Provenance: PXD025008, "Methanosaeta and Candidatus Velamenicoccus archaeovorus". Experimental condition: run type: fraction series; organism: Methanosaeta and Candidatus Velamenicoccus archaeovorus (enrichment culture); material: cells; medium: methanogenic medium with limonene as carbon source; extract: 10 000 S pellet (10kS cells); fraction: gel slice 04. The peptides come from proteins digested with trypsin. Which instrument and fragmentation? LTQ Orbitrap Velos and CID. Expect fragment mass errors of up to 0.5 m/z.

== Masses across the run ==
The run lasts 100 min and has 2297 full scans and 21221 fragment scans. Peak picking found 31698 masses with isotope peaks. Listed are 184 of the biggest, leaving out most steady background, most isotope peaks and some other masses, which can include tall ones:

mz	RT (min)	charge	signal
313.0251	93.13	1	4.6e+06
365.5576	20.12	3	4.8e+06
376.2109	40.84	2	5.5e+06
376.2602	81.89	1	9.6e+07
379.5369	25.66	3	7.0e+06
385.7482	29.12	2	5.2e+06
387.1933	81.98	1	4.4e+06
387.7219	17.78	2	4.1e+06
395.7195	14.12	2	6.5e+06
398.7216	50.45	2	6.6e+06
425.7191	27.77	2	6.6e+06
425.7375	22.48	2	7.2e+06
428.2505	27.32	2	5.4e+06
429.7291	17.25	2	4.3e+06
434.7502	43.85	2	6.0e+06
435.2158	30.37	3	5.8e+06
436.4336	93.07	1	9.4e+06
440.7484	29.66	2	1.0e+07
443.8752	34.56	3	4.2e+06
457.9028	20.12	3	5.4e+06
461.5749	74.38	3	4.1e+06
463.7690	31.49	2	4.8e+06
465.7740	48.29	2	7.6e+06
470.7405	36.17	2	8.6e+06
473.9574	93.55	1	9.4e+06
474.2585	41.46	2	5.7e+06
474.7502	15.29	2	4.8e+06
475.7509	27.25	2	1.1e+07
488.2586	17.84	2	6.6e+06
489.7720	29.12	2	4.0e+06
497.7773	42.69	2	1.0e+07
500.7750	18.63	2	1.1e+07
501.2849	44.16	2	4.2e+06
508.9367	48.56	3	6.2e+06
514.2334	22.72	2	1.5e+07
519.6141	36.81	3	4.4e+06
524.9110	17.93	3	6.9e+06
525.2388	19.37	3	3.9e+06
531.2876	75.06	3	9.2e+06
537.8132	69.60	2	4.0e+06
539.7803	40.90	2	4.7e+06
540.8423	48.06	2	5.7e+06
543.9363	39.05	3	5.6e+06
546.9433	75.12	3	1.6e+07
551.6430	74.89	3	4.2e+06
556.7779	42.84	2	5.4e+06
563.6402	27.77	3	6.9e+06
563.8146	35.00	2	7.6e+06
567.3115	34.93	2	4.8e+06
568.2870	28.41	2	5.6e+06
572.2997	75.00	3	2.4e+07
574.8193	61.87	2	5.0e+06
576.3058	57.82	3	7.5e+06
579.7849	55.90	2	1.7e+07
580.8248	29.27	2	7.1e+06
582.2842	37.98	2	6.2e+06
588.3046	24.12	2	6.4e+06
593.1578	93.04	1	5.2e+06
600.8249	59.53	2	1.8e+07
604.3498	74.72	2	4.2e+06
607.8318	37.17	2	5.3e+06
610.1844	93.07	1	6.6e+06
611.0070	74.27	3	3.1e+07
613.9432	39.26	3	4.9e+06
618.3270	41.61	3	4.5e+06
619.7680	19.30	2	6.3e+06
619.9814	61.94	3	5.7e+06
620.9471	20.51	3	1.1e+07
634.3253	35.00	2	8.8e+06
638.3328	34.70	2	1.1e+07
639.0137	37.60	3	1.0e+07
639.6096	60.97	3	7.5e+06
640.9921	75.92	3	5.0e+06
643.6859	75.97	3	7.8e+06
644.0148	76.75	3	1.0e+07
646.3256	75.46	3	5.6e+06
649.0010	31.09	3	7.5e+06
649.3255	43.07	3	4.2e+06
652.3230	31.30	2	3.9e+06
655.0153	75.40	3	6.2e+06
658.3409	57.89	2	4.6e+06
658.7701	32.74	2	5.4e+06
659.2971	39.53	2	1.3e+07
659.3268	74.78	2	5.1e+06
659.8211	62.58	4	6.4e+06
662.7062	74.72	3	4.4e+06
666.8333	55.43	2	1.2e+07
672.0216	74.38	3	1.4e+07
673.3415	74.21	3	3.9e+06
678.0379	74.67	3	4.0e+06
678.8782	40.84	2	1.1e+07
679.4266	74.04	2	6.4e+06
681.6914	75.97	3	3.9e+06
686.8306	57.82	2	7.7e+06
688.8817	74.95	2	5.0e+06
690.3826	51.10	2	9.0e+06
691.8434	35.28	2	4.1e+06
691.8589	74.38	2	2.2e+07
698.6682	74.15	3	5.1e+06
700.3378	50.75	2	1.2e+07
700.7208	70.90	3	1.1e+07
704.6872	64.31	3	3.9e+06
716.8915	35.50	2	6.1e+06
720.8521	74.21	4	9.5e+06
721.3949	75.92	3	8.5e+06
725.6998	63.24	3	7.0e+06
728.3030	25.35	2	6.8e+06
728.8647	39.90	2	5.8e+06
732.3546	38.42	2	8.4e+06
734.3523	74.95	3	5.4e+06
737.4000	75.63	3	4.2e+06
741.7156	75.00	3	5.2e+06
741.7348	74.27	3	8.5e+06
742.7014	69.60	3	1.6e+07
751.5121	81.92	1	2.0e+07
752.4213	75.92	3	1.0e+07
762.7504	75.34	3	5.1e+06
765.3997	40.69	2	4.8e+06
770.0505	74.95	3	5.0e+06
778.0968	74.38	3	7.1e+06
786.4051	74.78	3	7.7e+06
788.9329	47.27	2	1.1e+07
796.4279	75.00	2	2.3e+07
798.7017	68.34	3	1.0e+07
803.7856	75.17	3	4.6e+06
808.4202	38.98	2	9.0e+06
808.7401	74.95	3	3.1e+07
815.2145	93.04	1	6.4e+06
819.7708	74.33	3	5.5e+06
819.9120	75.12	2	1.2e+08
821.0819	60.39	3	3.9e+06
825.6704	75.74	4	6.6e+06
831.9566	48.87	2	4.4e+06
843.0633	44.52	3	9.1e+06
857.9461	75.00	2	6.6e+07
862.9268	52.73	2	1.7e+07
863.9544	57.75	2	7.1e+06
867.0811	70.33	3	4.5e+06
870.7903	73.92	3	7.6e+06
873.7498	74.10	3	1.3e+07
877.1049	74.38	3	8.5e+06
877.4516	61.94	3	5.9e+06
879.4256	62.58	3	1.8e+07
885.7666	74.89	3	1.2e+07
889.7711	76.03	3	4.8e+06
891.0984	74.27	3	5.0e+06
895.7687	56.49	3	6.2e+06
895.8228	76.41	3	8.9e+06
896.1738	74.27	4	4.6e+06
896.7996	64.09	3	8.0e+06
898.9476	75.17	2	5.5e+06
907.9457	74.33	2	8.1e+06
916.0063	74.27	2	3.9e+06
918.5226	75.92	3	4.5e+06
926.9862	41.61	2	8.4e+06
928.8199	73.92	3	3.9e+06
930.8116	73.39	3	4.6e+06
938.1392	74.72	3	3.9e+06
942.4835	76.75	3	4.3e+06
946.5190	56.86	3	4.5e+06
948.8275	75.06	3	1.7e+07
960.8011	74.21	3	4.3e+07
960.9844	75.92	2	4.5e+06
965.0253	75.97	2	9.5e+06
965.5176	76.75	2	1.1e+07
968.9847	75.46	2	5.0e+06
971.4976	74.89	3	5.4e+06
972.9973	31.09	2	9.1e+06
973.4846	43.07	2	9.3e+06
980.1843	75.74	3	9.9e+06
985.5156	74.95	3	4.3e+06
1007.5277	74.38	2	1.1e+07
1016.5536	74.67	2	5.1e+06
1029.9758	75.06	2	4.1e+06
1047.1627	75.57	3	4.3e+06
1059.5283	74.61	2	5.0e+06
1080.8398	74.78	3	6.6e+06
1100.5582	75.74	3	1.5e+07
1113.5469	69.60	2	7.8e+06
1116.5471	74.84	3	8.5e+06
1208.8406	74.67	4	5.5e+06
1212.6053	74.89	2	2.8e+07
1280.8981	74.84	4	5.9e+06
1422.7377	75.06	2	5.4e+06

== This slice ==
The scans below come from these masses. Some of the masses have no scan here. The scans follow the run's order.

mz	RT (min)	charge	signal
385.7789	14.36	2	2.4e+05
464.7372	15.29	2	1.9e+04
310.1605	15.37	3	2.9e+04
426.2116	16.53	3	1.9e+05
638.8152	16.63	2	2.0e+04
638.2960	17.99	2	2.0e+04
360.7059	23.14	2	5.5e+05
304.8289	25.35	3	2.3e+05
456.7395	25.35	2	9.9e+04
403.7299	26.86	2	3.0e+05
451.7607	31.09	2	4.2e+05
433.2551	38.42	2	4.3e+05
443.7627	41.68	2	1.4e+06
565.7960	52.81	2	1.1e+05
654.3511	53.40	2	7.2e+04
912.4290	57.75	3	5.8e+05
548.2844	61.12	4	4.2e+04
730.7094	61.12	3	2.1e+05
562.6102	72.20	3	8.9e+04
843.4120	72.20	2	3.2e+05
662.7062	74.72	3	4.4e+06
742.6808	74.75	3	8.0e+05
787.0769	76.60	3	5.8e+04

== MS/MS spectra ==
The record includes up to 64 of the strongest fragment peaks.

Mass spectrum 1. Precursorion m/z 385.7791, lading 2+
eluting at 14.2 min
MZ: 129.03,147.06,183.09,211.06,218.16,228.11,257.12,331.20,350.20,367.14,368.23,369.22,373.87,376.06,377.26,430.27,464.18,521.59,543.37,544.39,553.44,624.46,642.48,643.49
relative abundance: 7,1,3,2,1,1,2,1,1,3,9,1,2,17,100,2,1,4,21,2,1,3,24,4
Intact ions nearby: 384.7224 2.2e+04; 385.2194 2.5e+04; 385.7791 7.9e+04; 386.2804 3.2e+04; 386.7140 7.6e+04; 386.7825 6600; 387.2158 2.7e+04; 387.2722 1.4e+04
Explained peaks:
147.06 y1 +K
218.16 y2 +A
331.20 y3 +L
430.27 y4 +V
543.37 y5 +I
642.48 y6 +V
228.11 b2 +KV
624.46 b6
129.03 y1-H2O
211.06 b2-NH3
377.26 parent-H2O++
544.39 y5 13C
643.49 y6 13C
Best hit: KVIVLAK (confidence 99%)

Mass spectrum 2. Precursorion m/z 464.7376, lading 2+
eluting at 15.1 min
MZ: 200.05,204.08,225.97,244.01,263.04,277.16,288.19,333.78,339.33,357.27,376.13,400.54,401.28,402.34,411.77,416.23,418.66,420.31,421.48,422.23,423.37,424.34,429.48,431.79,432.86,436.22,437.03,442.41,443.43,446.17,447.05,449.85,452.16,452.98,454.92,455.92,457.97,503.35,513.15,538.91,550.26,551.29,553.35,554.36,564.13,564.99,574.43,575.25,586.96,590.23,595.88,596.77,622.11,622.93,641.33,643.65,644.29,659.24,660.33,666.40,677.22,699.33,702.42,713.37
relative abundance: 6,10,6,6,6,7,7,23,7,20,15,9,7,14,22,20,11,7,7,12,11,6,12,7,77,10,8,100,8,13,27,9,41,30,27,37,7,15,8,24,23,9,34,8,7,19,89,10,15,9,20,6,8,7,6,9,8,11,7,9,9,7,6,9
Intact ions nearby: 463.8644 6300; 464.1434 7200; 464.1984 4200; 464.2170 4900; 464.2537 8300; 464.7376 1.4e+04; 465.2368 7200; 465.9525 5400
Explained peaks:
288.19 y2 +LR
416.23 y3 +Q
553.35 y4 +H
277.16 y4++
666.40 y5 +I
333.78 y5++
263.04 b2 +M(+15.99)D
376.13 b3 +I
513.15 b4 +H
641.33 b5 +Q
455.92 parent-H2O++
554.36 y4 13C
Best hit: M(+15.99)DIHQLR (confidence 90%)

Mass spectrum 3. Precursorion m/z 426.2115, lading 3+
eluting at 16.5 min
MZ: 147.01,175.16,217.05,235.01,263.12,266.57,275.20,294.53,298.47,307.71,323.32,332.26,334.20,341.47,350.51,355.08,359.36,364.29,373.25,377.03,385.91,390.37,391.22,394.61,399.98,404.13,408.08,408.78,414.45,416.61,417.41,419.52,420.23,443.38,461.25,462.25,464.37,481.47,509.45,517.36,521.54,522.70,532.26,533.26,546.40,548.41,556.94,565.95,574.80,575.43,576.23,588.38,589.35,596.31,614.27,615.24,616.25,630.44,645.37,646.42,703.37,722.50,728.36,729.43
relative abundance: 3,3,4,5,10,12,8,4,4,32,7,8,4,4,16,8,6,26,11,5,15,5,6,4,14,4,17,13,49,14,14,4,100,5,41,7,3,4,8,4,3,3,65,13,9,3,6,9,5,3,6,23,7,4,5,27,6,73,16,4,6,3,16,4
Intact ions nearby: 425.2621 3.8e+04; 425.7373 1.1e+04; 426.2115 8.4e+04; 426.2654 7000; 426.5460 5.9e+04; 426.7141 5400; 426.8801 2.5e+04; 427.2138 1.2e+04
Explained peaks:
147.01 y1 +K
332.26 y3 +NA
461.25 y4 +E
532.26 y5 +A
266.57 y5++
645.37 y6 +L
323.32 y6++
509.45 y9++ +KED
574.80 y10++ +M
517.36 b4
373.25 b6++ +DL
408.78 b7++ +A
307.71 b5-H2O++
364.29 b6-H2O++
399.98 b7-H2O++
565.95 b10++ or y10-H2O++
420.23 parent-H2O+++
462.25 y4 13C
533.26 y5 13C
646.42 y6 13C
Best hit: QMKEDLAENAK (confidence 99%)

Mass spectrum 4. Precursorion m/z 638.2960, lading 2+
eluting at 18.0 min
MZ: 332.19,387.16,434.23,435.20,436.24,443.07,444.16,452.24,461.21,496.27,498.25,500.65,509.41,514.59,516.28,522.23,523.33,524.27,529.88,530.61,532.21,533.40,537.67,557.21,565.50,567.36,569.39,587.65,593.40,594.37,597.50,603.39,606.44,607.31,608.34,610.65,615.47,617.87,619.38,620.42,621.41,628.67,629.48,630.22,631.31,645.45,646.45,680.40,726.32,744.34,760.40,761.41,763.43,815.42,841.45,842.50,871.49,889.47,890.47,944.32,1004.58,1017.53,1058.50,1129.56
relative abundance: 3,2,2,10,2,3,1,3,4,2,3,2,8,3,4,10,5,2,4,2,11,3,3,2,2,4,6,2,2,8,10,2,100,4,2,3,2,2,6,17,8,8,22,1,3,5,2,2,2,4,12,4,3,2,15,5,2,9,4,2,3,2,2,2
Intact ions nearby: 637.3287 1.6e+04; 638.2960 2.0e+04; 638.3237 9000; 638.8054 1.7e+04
Compared with scan 3, the neutral mass is about 1.04 Da lighter. Shared peaks include that scan's y3, y4, y5, y6 and y9++.
Explained peaks:
332.19 y3 +NAK
461.21 y4 +E
532.21 y5 +A
645.45 y6 +L
760.40 y7 +D
889.47 y8 +E
509.41 y9++ +K
516.28 b4
631.31 b5 +D
744.34 b6 +L
815.42 b7 +A
944.32 b8 +E
1058.50 b9 +N
1129.56 b10 +A
498.25 b4-H2O
629.48 parent-H2O++
533.40 y5 13C
646.45 y6 13C
761.41 y7 13C
890.47 y8 13C
Best hit: (-17.03)-QM(+15.99)KEDLAENAK (confidence 99%)

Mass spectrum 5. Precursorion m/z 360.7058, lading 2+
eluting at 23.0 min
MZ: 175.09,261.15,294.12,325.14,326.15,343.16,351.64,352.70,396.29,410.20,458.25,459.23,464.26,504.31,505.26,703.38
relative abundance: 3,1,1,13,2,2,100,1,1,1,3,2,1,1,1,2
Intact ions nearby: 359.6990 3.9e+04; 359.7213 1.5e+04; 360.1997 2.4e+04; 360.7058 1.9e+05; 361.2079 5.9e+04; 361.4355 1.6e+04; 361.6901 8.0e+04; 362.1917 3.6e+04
Explained peaks:
351.64 parent-H2O++
Best hit: QGALGFK (confidence 95%)

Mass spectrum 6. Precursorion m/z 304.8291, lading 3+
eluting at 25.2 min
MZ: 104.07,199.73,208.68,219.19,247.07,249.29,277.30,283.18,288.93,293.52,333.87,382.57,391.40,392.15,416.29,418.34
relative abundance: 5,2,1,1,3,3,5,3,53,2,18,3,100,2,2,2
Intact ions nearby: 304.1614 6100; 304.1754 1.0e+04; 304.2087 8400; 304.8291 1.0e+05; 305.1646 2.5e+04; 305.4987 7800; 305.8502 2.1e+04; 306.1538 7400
Against scan 2, this peptide measures about 16.00 Da lighter. Shared peaks include that scan's y3, y4++ and y5++. Moved by the same mass: that scan's b2 to 247.07.
Explained peaks:
416.29 y3 +QLR
277.30 y4++ +H
333.87 y5++ +I
391.40 y6++ +D
247.07 b2 +MD
249.29 b4++ +IH
Best hit: MDIHQLR (confidence 99%)

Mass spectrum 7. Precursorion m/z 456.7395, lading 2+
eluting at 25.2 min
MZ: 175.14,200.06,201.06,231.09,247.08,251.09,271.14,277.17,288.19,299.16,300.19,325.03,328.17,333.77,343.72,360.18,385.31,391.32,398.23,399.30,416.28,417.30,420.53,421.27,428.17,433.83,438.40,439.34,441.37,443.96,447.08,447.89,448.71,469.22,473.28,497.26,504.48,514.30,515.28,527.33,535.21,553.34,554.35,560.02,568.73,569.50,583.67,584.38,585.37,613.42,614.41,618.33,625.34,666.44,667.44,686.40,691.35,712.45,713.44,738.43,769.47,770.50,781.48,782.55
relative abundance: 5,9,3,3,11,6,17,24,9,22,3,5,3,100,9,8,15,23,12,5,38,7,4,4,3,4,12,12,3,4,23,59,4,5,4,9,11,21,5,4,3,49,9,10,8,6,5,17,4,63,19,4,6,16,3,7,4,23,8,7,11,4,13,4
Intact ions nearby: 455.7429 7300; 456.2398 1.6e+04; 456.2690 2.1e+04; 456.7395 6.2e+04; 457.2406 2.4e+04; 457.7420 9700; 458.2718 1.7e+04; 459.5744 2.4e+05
The same neutral mass as scan 6, in a different charge state and at about the same time. Shared peaks include that scan's b2, y3, y4++, y5++ and y6++.
Explained peaks:
175.14 y1 +R
288.19 y2 +L
416.28 y3 +Q
553.34 y4 +H
277.17 y4++
666.44 y5 +I
333.77 y5++
781.48 y6 +D
391.32 y6++
247.08 b2 +MD
360.18 b3 +I
497.26 b4 +H
625.34 b5 +Q
738.43 b6 +L
398.23 y3-H2O
469.22 a4
447.89 parent-H2O++
417.30 y3 13C
554.35 y4 13C
667.44 y5 13C
782.55 y6 13C
Best hit: MDIHQLR (confidence 99%)

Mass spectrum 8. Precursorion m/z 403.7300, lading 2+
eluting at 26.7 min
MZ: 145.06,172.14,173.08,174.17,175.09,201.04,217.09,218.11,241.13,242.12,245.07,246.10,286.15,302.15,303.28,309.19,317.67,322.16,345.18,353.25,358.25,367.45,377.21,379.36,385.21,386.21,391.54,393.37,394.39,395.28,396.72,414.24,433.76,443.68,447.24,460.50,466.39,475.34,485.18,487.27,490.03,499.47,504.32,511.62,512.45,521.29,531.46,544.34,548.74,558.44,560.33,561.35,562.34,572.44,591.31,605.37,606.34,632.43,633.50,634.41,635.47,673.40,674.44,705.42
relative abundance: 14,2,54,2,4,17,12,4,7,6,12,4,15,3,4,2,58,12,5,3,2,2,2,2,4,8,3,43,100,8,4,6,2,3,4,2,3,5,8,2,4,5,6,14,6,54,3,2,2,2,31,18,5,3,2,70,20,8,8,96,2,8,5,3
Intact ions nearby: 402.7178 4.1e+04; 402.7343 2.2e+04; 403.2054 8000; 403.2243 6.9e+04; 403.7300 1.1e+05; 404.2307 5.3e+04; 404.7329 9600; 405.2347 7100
Explained peaks:
175.09 y1 +R
322.16 y2 +F
393.37 y3 +A
521.29 y4 +Q
634.41 y5 +L
317.67 y5++
705.42 y6 +A
173.08 b2 +TA
286.15 b3 +L
414.24 b4 +Q
485.18 b5 +A
632.43 b6 +F
145.06 a2
394.39 parent-H2O++
635.47 y5 13C
Best hit: TALQAFR (confidence 99%)

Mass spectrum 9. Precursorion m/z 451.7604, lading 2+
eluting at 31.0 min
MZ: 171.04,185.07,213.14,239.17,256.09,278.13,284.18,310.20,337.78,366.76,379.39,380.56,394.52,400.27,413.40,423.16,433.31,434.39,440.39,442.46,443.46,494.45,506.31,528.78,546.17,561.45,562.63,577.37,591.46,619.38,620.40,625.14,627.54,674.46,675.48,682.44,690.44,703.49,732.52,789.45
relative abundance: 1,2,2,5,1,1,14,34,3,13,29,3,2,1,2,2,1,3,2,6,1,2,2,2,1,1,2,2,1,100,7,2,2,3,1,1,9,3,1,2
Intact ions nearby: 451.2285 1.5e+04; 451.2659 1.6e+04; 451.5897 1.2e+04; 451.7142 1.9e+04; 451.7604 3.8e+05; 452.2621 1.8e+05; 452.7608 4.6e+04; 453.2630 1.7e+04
Explained peaks:
423.16 y3 +M(+15.99)TR
619.38 y5 +PV
310.20 y5++
366.76 y6++ +I
789.45 y7 +G
284.18 b3 +LGI
620.40 y5 13C
Best hit: LGIPVM(+15.99)TR (confidence 99%)

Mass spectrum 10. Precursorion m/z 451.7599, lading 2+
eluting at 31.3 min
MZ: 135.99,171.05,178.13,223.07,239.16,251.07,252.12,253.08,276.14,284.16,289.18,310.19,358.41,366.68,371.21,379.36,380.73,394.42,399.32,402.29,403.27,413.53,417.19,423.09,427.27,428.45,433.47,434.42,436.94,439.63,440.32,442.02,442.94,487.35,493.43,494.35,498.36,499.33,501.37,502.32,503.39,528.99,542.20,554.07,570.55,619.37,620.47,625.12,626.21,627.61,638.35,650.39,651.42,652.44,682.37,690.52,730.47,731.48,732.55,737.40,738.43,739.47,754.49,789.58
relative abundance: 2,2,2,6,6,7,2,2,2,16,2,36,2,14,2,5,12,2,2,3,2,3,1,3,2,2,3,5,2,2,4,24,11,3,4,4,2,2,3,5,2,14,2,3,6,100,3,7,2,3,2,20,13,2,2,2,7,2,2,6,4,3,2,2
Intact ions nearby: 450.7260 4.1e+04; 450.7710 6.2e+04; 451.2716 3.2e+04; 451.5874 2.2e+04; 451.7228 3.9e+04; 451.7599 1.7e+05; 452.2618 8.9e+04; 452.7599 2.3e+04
Same precursor as scan 9 and at about the same time. Recurring here: scan 9's b3, y3, y5, y5++ and y6++.
Explained peaks:
423.09 y3 +M(+15.99)TR
619.37 y5 +PV
310.19 y5++
366.68 y6++ +I
284.16 b3 +LGI
620.47 y5 13C
Best hit: LGIPVM(+15.99)TR (confidence 98%)

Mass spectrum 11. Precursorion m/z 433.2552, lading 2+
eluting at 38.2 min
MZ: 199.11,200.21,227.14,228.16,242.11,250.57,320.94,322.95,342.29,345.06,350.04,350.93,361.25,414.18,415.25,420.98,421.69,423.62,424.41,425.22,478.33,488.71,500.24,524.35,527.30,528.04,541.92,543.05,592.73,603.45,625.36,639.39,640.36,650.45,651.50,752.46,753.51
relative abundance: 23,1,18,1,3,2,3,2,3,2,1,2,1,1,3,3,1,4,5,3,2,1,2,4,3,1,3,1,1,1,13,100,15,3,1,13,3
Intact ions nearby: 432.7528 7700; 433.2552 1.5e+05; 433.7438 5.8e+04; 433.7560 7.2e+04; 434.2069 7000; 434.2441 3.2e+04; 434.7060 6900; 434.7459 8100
Explained peaks:
361.25 y3 +TIK
524.35 y4 +Y
639.39 y5 +D
752.46 y6 +L
227.14 b2 +LL
342.29 b3 +D
199.11 a2
424.41 parent-H2O++
640.36 y5 13C
753.51 y6 13C
Best hit: LLDYTIK (confidence 70%)

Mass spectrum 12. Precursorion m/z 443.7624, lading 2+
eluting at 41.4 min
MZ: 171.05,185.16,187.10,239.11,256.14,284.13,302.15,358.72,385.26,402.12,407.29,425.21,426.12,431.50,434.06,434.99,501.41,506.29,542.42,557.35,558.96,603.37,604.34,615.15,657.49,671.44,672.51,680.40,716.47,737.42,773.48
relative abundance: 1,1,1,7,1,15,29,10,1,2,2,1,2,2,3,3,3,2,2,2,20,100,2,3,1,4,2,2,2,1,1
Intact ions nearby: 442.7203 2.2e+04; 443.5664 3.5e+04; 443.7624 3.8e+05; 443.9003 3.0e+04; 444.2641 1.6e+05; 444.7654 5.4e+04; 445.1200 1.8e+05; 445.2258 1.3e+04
Against scan 10, this peptide measures about 16.00 Da lighter. Shared peaks include scan 10's b3. Moved by the same mass, divided by the ion's charge: that scan's y3 to 407.29, y5 to 603.37, y5++ to 302.15, y6++ to 358.72.
Explained peaks:
407.29 y3 +MTR
603.37 y5 +PV
302.15 y5++
358.72 y6++ +I
284.13 b3 +LGI
604.34 y5 13C
Best hit: LGIPVMTR (confidence 99%)

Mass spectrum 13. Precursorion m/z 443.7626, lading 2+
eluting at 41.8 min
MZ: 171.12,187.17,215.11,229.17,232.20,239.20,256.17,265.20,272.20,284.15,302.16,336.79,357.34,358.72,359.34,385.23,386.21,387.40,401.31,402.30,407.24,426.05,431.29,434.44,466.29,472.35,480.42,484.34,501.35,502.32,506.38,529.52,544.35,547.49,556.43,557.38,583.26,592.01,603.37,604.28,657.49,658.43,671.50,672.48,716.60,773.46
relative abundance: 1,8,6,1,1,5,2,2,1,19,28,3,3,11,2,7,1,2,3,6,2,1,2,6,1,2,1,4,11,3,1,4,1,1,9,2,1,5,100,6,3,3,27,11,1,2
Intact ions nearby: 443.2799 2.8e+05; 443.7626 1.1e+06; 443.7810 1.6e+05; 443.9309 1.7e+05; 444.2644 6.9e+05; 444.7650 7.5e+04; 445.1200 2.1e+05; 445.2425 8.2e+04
Same precursor as scan 12 and at about the same time. The peaks in common include scan 12's b3, y3, y5, y5++ and y6++.
Explained peaks:
407.24 y3 +MTR
603.37 y5 +PV
302.16 y5++
358.72 y6++ +I
773.46 y7 +G
387.40 y7++
284.15 b3 +LGI
604.28 y5 13C
Best hit: LGIPVMTR (confidence 99%)

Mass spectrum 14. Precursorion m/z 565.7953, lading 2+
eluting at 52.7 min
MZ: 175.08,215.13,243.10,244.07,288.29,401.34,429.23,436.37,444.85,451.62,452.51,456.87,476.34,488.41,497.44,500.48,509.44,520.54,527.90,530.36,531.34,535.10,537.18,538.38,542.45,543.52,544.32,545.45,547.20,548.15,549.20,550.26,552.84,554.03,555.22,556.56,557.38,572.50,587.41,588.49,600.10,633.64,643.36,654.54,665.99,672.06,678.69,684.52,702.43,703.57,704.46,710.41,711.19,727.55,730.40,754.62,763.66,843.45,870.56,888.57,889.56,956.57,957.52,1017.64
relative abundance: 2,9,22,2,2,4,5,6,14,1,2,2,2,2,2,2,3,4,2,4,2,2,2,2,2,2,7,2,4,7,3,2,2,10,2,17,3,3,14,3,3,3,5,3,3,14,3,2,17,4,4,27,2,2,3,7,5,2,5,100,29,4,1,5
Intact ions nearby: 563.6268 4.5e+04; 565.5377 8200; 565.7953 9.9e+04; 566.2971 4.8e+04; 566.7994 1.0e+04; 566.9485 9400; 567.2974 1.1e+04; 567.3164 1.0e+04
Explained peaks:
288.29 y2 +IR
530.36 y4 +EL
587.41 y5 +G
702.43 y6 +D
888.57 y7 +W
444.85 y7++
1017.64 y8 +E
509.44 y8++
243.10 b2 +IE
429.23 b3 +W
544.32 b4 +D
730.40 b6 +GE
843.45 b7 +L
956.57 b8 +I
870.56 y7-H2O
215.13 a2
556.56 parent-H2O++
531.34 y4 13C
545.45 b4 13C
588.49 y5 13C
703.57 y6 13C
889.56 y7 13C
957.52 b8 13C
Best hit: IEWDGELIR (confidence 99%)

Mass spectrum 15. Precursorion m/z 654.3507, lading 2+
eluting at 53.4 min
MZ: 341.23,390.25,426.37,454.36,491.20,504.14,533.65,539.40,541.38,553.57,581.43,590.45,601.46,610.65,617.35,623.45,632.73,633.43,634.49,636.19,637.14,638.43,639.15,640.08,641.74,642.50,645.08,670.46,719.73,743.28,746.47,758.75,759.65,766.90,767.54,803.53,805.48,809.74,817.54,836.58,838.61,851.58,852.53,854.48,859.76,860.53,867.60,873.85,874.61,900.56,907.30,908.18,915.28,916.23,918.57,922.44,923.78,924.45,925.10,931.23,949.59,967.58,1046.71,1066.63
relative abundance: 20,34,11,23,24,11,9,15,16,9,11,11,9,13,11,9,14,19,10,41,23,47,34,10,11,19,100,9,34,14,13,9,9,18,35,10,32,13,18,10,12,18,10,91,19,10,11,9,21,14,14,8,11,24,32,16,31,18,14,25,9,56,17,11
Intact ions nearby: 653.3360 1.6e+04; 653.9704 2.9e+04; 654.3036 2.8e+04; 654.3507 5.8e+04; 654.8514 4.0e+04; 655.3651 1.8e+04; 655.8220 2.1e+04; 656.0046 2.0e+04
Explained peaks:
390.25 y4
491.20 y5 +T
638.43 y6 +F
767.54 y7 +E
854.48 y8 +S
967.58 y9 +L
1066.63 y10 +V
590.45 y11++ +L
341.23 b4
454.36 b5 +L
541.38 b6 +S
670.46 b7 +E
817.54 b8 +F
918.57 b9 +T
1046.71 b11 +GA
949.59 y9-H2O
900.56 b9-H2O
426.37 a5
645.08 parent-H2O++
Best hit: GALVLSEFTGASR (confidence 99%)

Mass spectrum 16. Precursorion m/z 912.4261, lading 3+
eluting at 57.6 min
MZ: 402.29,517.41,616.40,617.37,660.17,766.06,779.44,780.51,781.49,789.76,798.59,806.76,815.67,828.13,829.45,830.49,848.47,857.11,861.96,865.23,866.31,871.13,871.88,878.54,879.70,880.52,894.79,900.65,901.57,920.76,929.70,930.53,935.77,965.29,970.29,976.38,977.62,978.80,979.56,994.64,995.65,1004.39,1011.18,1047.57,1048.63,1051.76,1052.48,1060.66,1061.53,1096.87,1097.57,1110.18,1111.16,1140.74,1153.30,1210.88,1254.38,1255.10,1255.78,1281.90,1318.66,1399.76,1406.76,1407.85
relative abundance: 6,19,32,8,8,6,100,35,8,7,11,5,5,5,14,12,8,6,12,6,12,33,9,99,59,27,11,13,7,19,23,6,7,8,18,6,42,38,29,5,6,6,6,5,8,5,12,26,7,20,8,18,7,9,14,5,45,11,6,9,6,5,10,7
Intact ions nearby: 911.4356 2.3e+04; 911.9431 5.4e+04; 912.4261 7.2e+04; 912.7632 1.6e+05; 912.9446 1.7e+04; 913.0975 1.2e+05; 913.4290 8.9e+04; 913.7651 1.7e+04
Explained peaks: no ion series assigned
Best hit: no reliable match

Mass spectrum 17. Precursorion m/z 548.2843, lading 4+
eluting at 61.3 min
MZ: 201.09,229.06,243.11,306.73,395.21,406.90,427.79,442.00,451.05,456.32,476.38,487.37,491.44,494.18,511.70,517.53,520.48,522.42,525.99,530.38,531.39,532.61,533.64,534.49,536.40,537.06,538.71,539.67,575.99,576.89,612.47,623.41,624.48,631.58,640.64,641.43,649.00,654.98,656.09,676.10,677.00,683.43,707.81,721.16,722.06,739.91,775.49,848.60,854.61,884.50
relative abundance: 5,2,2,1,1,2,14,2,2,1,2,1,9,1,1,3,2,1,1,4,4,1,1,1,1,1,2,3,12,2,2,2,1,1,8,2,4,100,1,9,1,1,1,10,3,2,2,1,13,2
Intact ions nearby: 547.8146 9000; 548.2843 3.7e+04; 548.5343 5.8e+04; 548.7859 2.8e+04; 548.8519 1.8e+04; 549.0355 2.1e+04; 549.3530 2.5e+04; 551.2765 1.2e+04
Explained peaks:
640.64 y13++
676.10 y14++ +A
451.05 y14+++
517.53 y16+++ +AQ
229.06 b2 +DI
201.09 a2
575.99 y12++ or b12-H2O++
654.98 y20+++ or b14-H2O++
Best hit: DIPDTVAQAEGAASAASIPIHR (confidence 90%)

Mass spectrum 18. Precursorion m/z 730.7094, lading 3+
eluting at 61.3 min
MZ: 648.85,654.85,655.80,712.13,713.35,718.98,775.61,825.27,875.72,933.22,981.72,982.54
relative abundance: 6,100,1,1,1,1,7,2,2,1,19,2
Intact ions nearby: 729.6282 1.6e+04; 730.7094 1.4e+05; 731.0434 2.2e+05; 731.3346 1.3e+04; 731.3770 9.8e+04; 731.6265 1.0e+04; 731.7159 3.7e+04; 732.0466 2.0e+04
Explained peaks:
981.72 y20++
648.85 y20-H2O+++
654.85 y20+++ or b14-H2O++
Best hit: DIPDTVAQAEGAASAASIPIHR (confidence 90%)

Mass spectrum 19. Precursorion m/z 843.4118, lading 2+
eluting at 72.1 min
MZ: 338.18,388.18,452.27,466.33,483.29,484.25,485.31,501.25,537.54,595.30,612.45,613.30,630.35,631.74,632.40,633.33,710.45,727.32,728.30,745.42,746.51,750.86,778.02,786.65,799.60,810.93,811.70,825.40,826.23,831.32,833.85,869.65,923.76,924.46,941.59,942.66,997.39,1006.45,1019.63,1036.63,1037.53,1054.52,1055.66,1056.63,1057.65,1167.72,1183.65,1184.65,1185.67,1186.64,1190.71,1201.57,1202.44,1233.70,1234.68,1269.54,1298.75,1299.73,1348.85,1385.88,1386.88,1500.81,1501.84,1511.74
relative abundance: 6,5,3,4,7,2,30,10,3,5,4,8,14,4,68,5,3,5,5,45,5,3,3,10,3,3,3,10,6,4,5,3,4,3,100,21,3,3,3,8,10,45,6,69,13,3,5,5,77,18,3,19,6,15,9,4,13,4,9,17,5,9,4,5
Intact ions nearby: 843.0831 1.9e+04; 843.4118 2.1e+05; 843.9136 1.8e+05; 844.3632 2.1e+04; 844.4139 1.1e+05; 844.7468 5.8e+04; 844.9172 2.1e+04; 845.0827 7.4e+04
Explained peaks:
338.18 y2 +YR
485.31 y3 +F
632.40 y4 +F
745.42 y5 +I
941.59 y7 +PV
1056.63 y8 +D
1185.67 y9 +E
1298.75 y10 +L
1385.88 y11 +S
1500.81 y12 +D
750.86 y12++
786.65 y13++ +A
388.18 b4
501.25 b5 +L
630.35 b6 +E
1054.52 b10
1201.57 b11 +F
1348.85 b12 +F
1511.74 b13 +Y
1167.72 y9-H2O
483.29 b5-H2O
612.45 b6-H2O
613.30 b6-NH3
727.32 b7-H2O
825.40 b8-NH3
924.46 b9-NH3
1036.63 b10-H2O
1037.53 b10-NH3
1183.65 b11-H2O
1184.65 b11-NH3
633.33 y4 13C
746.51 y5 13C
826.23 b8-NH3 13C
942.66 y7 13C
1055.66 b10 13C
1057.65 y8 13C
1186.64 y9 13C
1202.44 b11 13C
1299.73 y10 13C
1386.88 y11 13C
1501.84 y12 13C
Best hit: NADSLEDPVIFFYR (confidence 99%)

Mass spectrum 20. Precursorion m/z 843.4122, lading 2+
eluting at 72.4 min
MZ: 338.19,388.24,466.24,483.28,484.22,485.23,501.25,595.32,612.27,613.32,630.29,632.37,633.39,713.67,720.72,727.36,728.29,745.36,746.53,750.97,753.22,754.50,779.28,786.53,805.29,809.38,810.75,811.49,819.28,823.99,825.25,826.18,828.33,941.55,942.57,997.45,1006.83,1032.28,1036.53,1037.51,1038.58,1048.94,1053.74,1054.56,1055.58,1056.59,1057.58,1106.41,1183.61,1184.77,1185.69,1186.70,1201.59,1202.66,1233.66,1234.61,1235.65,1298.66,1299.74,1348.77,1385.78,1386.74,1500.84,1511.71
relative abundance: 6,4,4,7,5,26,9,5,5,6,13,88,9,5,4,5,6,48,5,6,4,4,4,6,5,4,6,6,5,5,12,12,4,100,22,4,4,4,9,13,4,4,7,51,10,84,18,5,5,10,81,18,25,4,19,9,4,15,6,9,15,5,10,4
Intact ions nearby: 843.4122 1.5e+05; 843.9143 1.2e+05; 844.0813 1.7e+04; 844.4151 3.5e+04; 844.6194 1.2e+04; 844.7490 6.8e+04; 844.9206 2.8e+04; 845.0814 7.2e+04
The same precursor as scan 19 and at about the same time. The peaks in common include that scan's y7, y8, y9, y10, y11, y12, y12++ and y13++.
Explained peaks:
338.19 y2 +YR
485.23 y3 +F
632.37 y4 +F
941.55 y7 +PVI
1056.59 y8 +D
1185.69 y9 +E
1298.66 y10 +L
1385.78 y11 +S
1500.84 y12 +D
750.97 y12++
786.53 y13++ +A
388.24 b4
501.25 b5 +L
630.29 b6 +E
1054.56 b10
1201.59 b11 +F
1348.77 b12 +F
1511.71 b13 +Y
483.28 b5-H2O
612.27 b6-H2O
613.32 b6-NH3
728.29 b7-NH3
1036.53 b10-H2O
1037.51 b10-NH3
1183.61 b11-H2O
745.36 b7 or y5
633.39 y4 13C
942.57 y7 13C
1055.58 b10 13C
1057.58 y8 13C
1186.70 y9 13C
1202.66 b11 13C
1299.74 y10 13C
1386.74 y11 13C
Best hit: NADSLEDPVIFFYR (confidence 99%)

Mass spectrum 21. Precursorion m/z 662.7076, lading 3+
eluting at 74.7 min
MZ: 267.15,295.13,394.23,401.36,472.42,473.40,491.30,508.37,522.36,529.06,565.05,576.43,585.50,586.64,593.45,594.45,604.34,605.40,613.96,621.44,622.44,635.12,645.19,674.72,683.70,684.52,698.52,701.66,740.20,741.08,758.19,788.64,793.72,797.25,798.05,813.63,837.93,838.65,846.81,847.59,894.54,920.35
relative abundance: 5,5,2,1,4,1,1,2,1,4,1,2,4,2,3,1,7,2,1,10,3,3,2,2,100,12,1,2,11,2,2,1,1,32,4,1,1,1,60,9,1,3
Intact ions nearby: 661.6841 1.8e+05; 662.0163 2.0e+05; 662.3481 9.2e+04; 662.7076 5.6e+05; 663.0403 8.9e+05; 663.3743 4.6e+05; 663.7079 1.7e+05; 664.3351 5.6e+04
Explained peaks:
472.42 y4
585.50 y5 +L
529.06 y9++
635.12 y11++ +PD
683.70 y12++ +P
740.20 y13++ +I
797.25 y14++ +N
846.81 y15++ +V
920.35 y16++ +F
295.13 b2 +FF
621.44 b5 +VNI
701.66 b12++
758.19 b13++ +L
604.34 b5-NH3
267.15 a2
593.45 a5
473.40 y4 13C
586.64 y5 13C
605.40 b5-NH3 13C
622.44 b5 13C
Best hit: FFVNIPPDDKDLLALLR (confidence 99%)

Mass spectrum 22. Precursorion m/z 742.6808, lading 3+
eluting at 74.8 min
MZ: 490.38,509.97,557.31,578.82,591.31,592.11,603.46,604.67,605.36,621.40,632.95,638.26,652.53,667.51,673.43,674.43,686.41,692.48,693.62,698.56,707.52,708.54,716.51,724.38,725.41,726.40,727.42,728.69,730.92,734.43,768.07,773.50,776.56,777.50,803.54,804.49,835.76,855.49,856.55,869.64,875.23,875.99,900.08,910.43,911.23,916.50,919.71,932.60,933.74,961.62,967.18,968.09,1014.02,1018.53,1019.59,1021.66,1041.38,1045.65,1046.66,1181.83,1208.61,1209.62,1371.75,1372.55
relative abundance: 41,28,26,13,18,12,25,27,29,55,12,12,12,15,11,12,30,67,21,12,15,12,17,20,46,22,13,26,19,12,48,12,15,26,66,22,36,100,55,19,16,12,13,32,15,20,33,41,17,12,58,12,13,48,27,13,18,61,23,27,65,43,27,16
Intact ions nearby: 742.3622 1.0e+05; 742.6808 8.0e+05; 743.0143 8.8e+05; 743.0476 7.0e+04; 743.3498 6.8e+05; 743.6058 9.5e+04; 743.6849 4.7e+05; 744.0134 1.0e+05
Explained peaks:
490.38 y4
621.40 y5 +M
692.48 y6 +A
855.49 y7 +Y
1018.53 y8 +Y
509.97 y8++
591.31 y9++ +Y
835.76 y13++
557.31 b6
932.60 b9 +PDY
1045.65 b10 +L
1208.61 b11 +Y
1371.75 b12 +Y
686.41 b12++
768.07 b13++ +Y
803.54 b14++ +A
919.71 b16++ +MT
674.43 y6-H2O
910.43 b16-H2O++
967.18 b17-H2O++
693.62 y6 13C
856.55 y7 13C
933.74 b9 13C
1019.59 y8 13C
1046.66 b10 13C
1209.62 b11 13C
Best hit: LGEEGAPDYLYYYAMTLEK (confidence 90%)

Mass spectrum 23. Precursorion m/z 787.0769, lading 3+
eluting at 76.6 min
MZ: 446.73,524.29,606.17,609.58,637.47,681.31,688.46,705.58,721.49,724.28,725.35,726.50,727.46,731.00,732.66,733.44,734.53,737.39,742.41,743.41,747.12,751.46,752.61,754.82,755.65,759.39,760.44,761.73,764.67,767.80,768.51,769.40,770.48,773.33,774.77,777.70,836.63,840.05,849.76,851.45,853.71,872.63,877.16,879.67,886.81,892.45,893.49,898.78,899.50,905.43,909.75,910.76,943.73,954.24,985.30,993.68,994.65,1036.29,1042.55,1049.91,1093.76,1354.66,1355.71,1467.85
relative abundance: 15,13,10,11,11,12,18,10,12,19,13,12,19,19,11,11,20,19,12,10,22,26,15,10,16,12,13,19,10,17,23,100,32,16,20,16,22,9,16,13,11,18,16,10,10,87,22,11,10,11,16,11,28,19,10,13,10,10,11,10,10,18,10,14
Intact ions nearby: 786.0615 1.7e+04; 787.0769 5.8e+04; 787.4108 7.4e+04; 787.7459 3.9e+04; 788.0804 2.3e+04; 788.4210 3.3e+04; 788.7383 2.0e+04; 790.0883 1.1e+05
Explained peaks:
524.29 y4
637.47 y5 +L
724.28 y6 +S
892.45 y8 +PA
754.82 y14++
836.63 y15++ +Y
943.73 y17++ +DV
1049.91 y19++ +IV
688.46 b7
851.45 b8 +Y
1354.66 b13
1467.85 b14 +L
734.53 b14++
954.24 b19++
893.49 y8 13C
1355.71 b13 13C
Best hit: GGFIVDVYGLEGFLPASLAMFR (confidence 90%)

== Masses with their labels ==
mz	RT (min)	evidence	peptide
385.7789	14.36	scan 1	KVIVLAK
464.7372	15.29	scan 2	M(+15.99)DIHQLR
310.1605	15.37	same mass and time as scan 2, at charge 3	M(+15.99)DIHQLR
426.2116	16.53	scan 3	QMKEDLAENAK
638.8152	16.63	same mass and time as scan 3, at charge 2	QMKEDLAENAK
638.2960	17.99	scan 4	(-17.03)-QM(+15.99)KEDLAENAK
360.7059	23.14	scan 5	QGALGFK
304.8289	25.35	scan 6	MDIHQLR
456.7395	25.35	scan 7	MDIHQLR
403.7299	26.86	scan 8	TALQAFR
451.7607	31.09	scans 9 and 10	LGIPVM(+15.99)TR
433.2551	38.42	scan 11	LLDYTIK (uncertain)
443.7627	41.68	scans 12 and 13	LGIPVMTR
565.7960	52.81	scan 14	IEWDGELIR
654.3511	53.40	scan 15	GALVLSEFTGASR
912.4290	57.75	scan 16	unknown
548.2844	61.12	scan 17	DIPDTVAQAEGAASAASIPIHR
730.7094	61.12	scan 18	DIPDTVAQAEGAASAASIPIHR
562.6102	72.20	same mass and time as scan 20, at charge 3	NADSLEDPVIFFYR
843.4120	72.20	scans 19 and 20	NADSLEDPVIFFYR
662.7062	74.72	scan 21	FFVNIPPDDKDLLALLR
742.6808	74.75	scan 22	LGEEGAPDYLYYYAMTLEK
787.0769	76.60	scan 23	GGFIVDVYGLEGFLPASLAMFR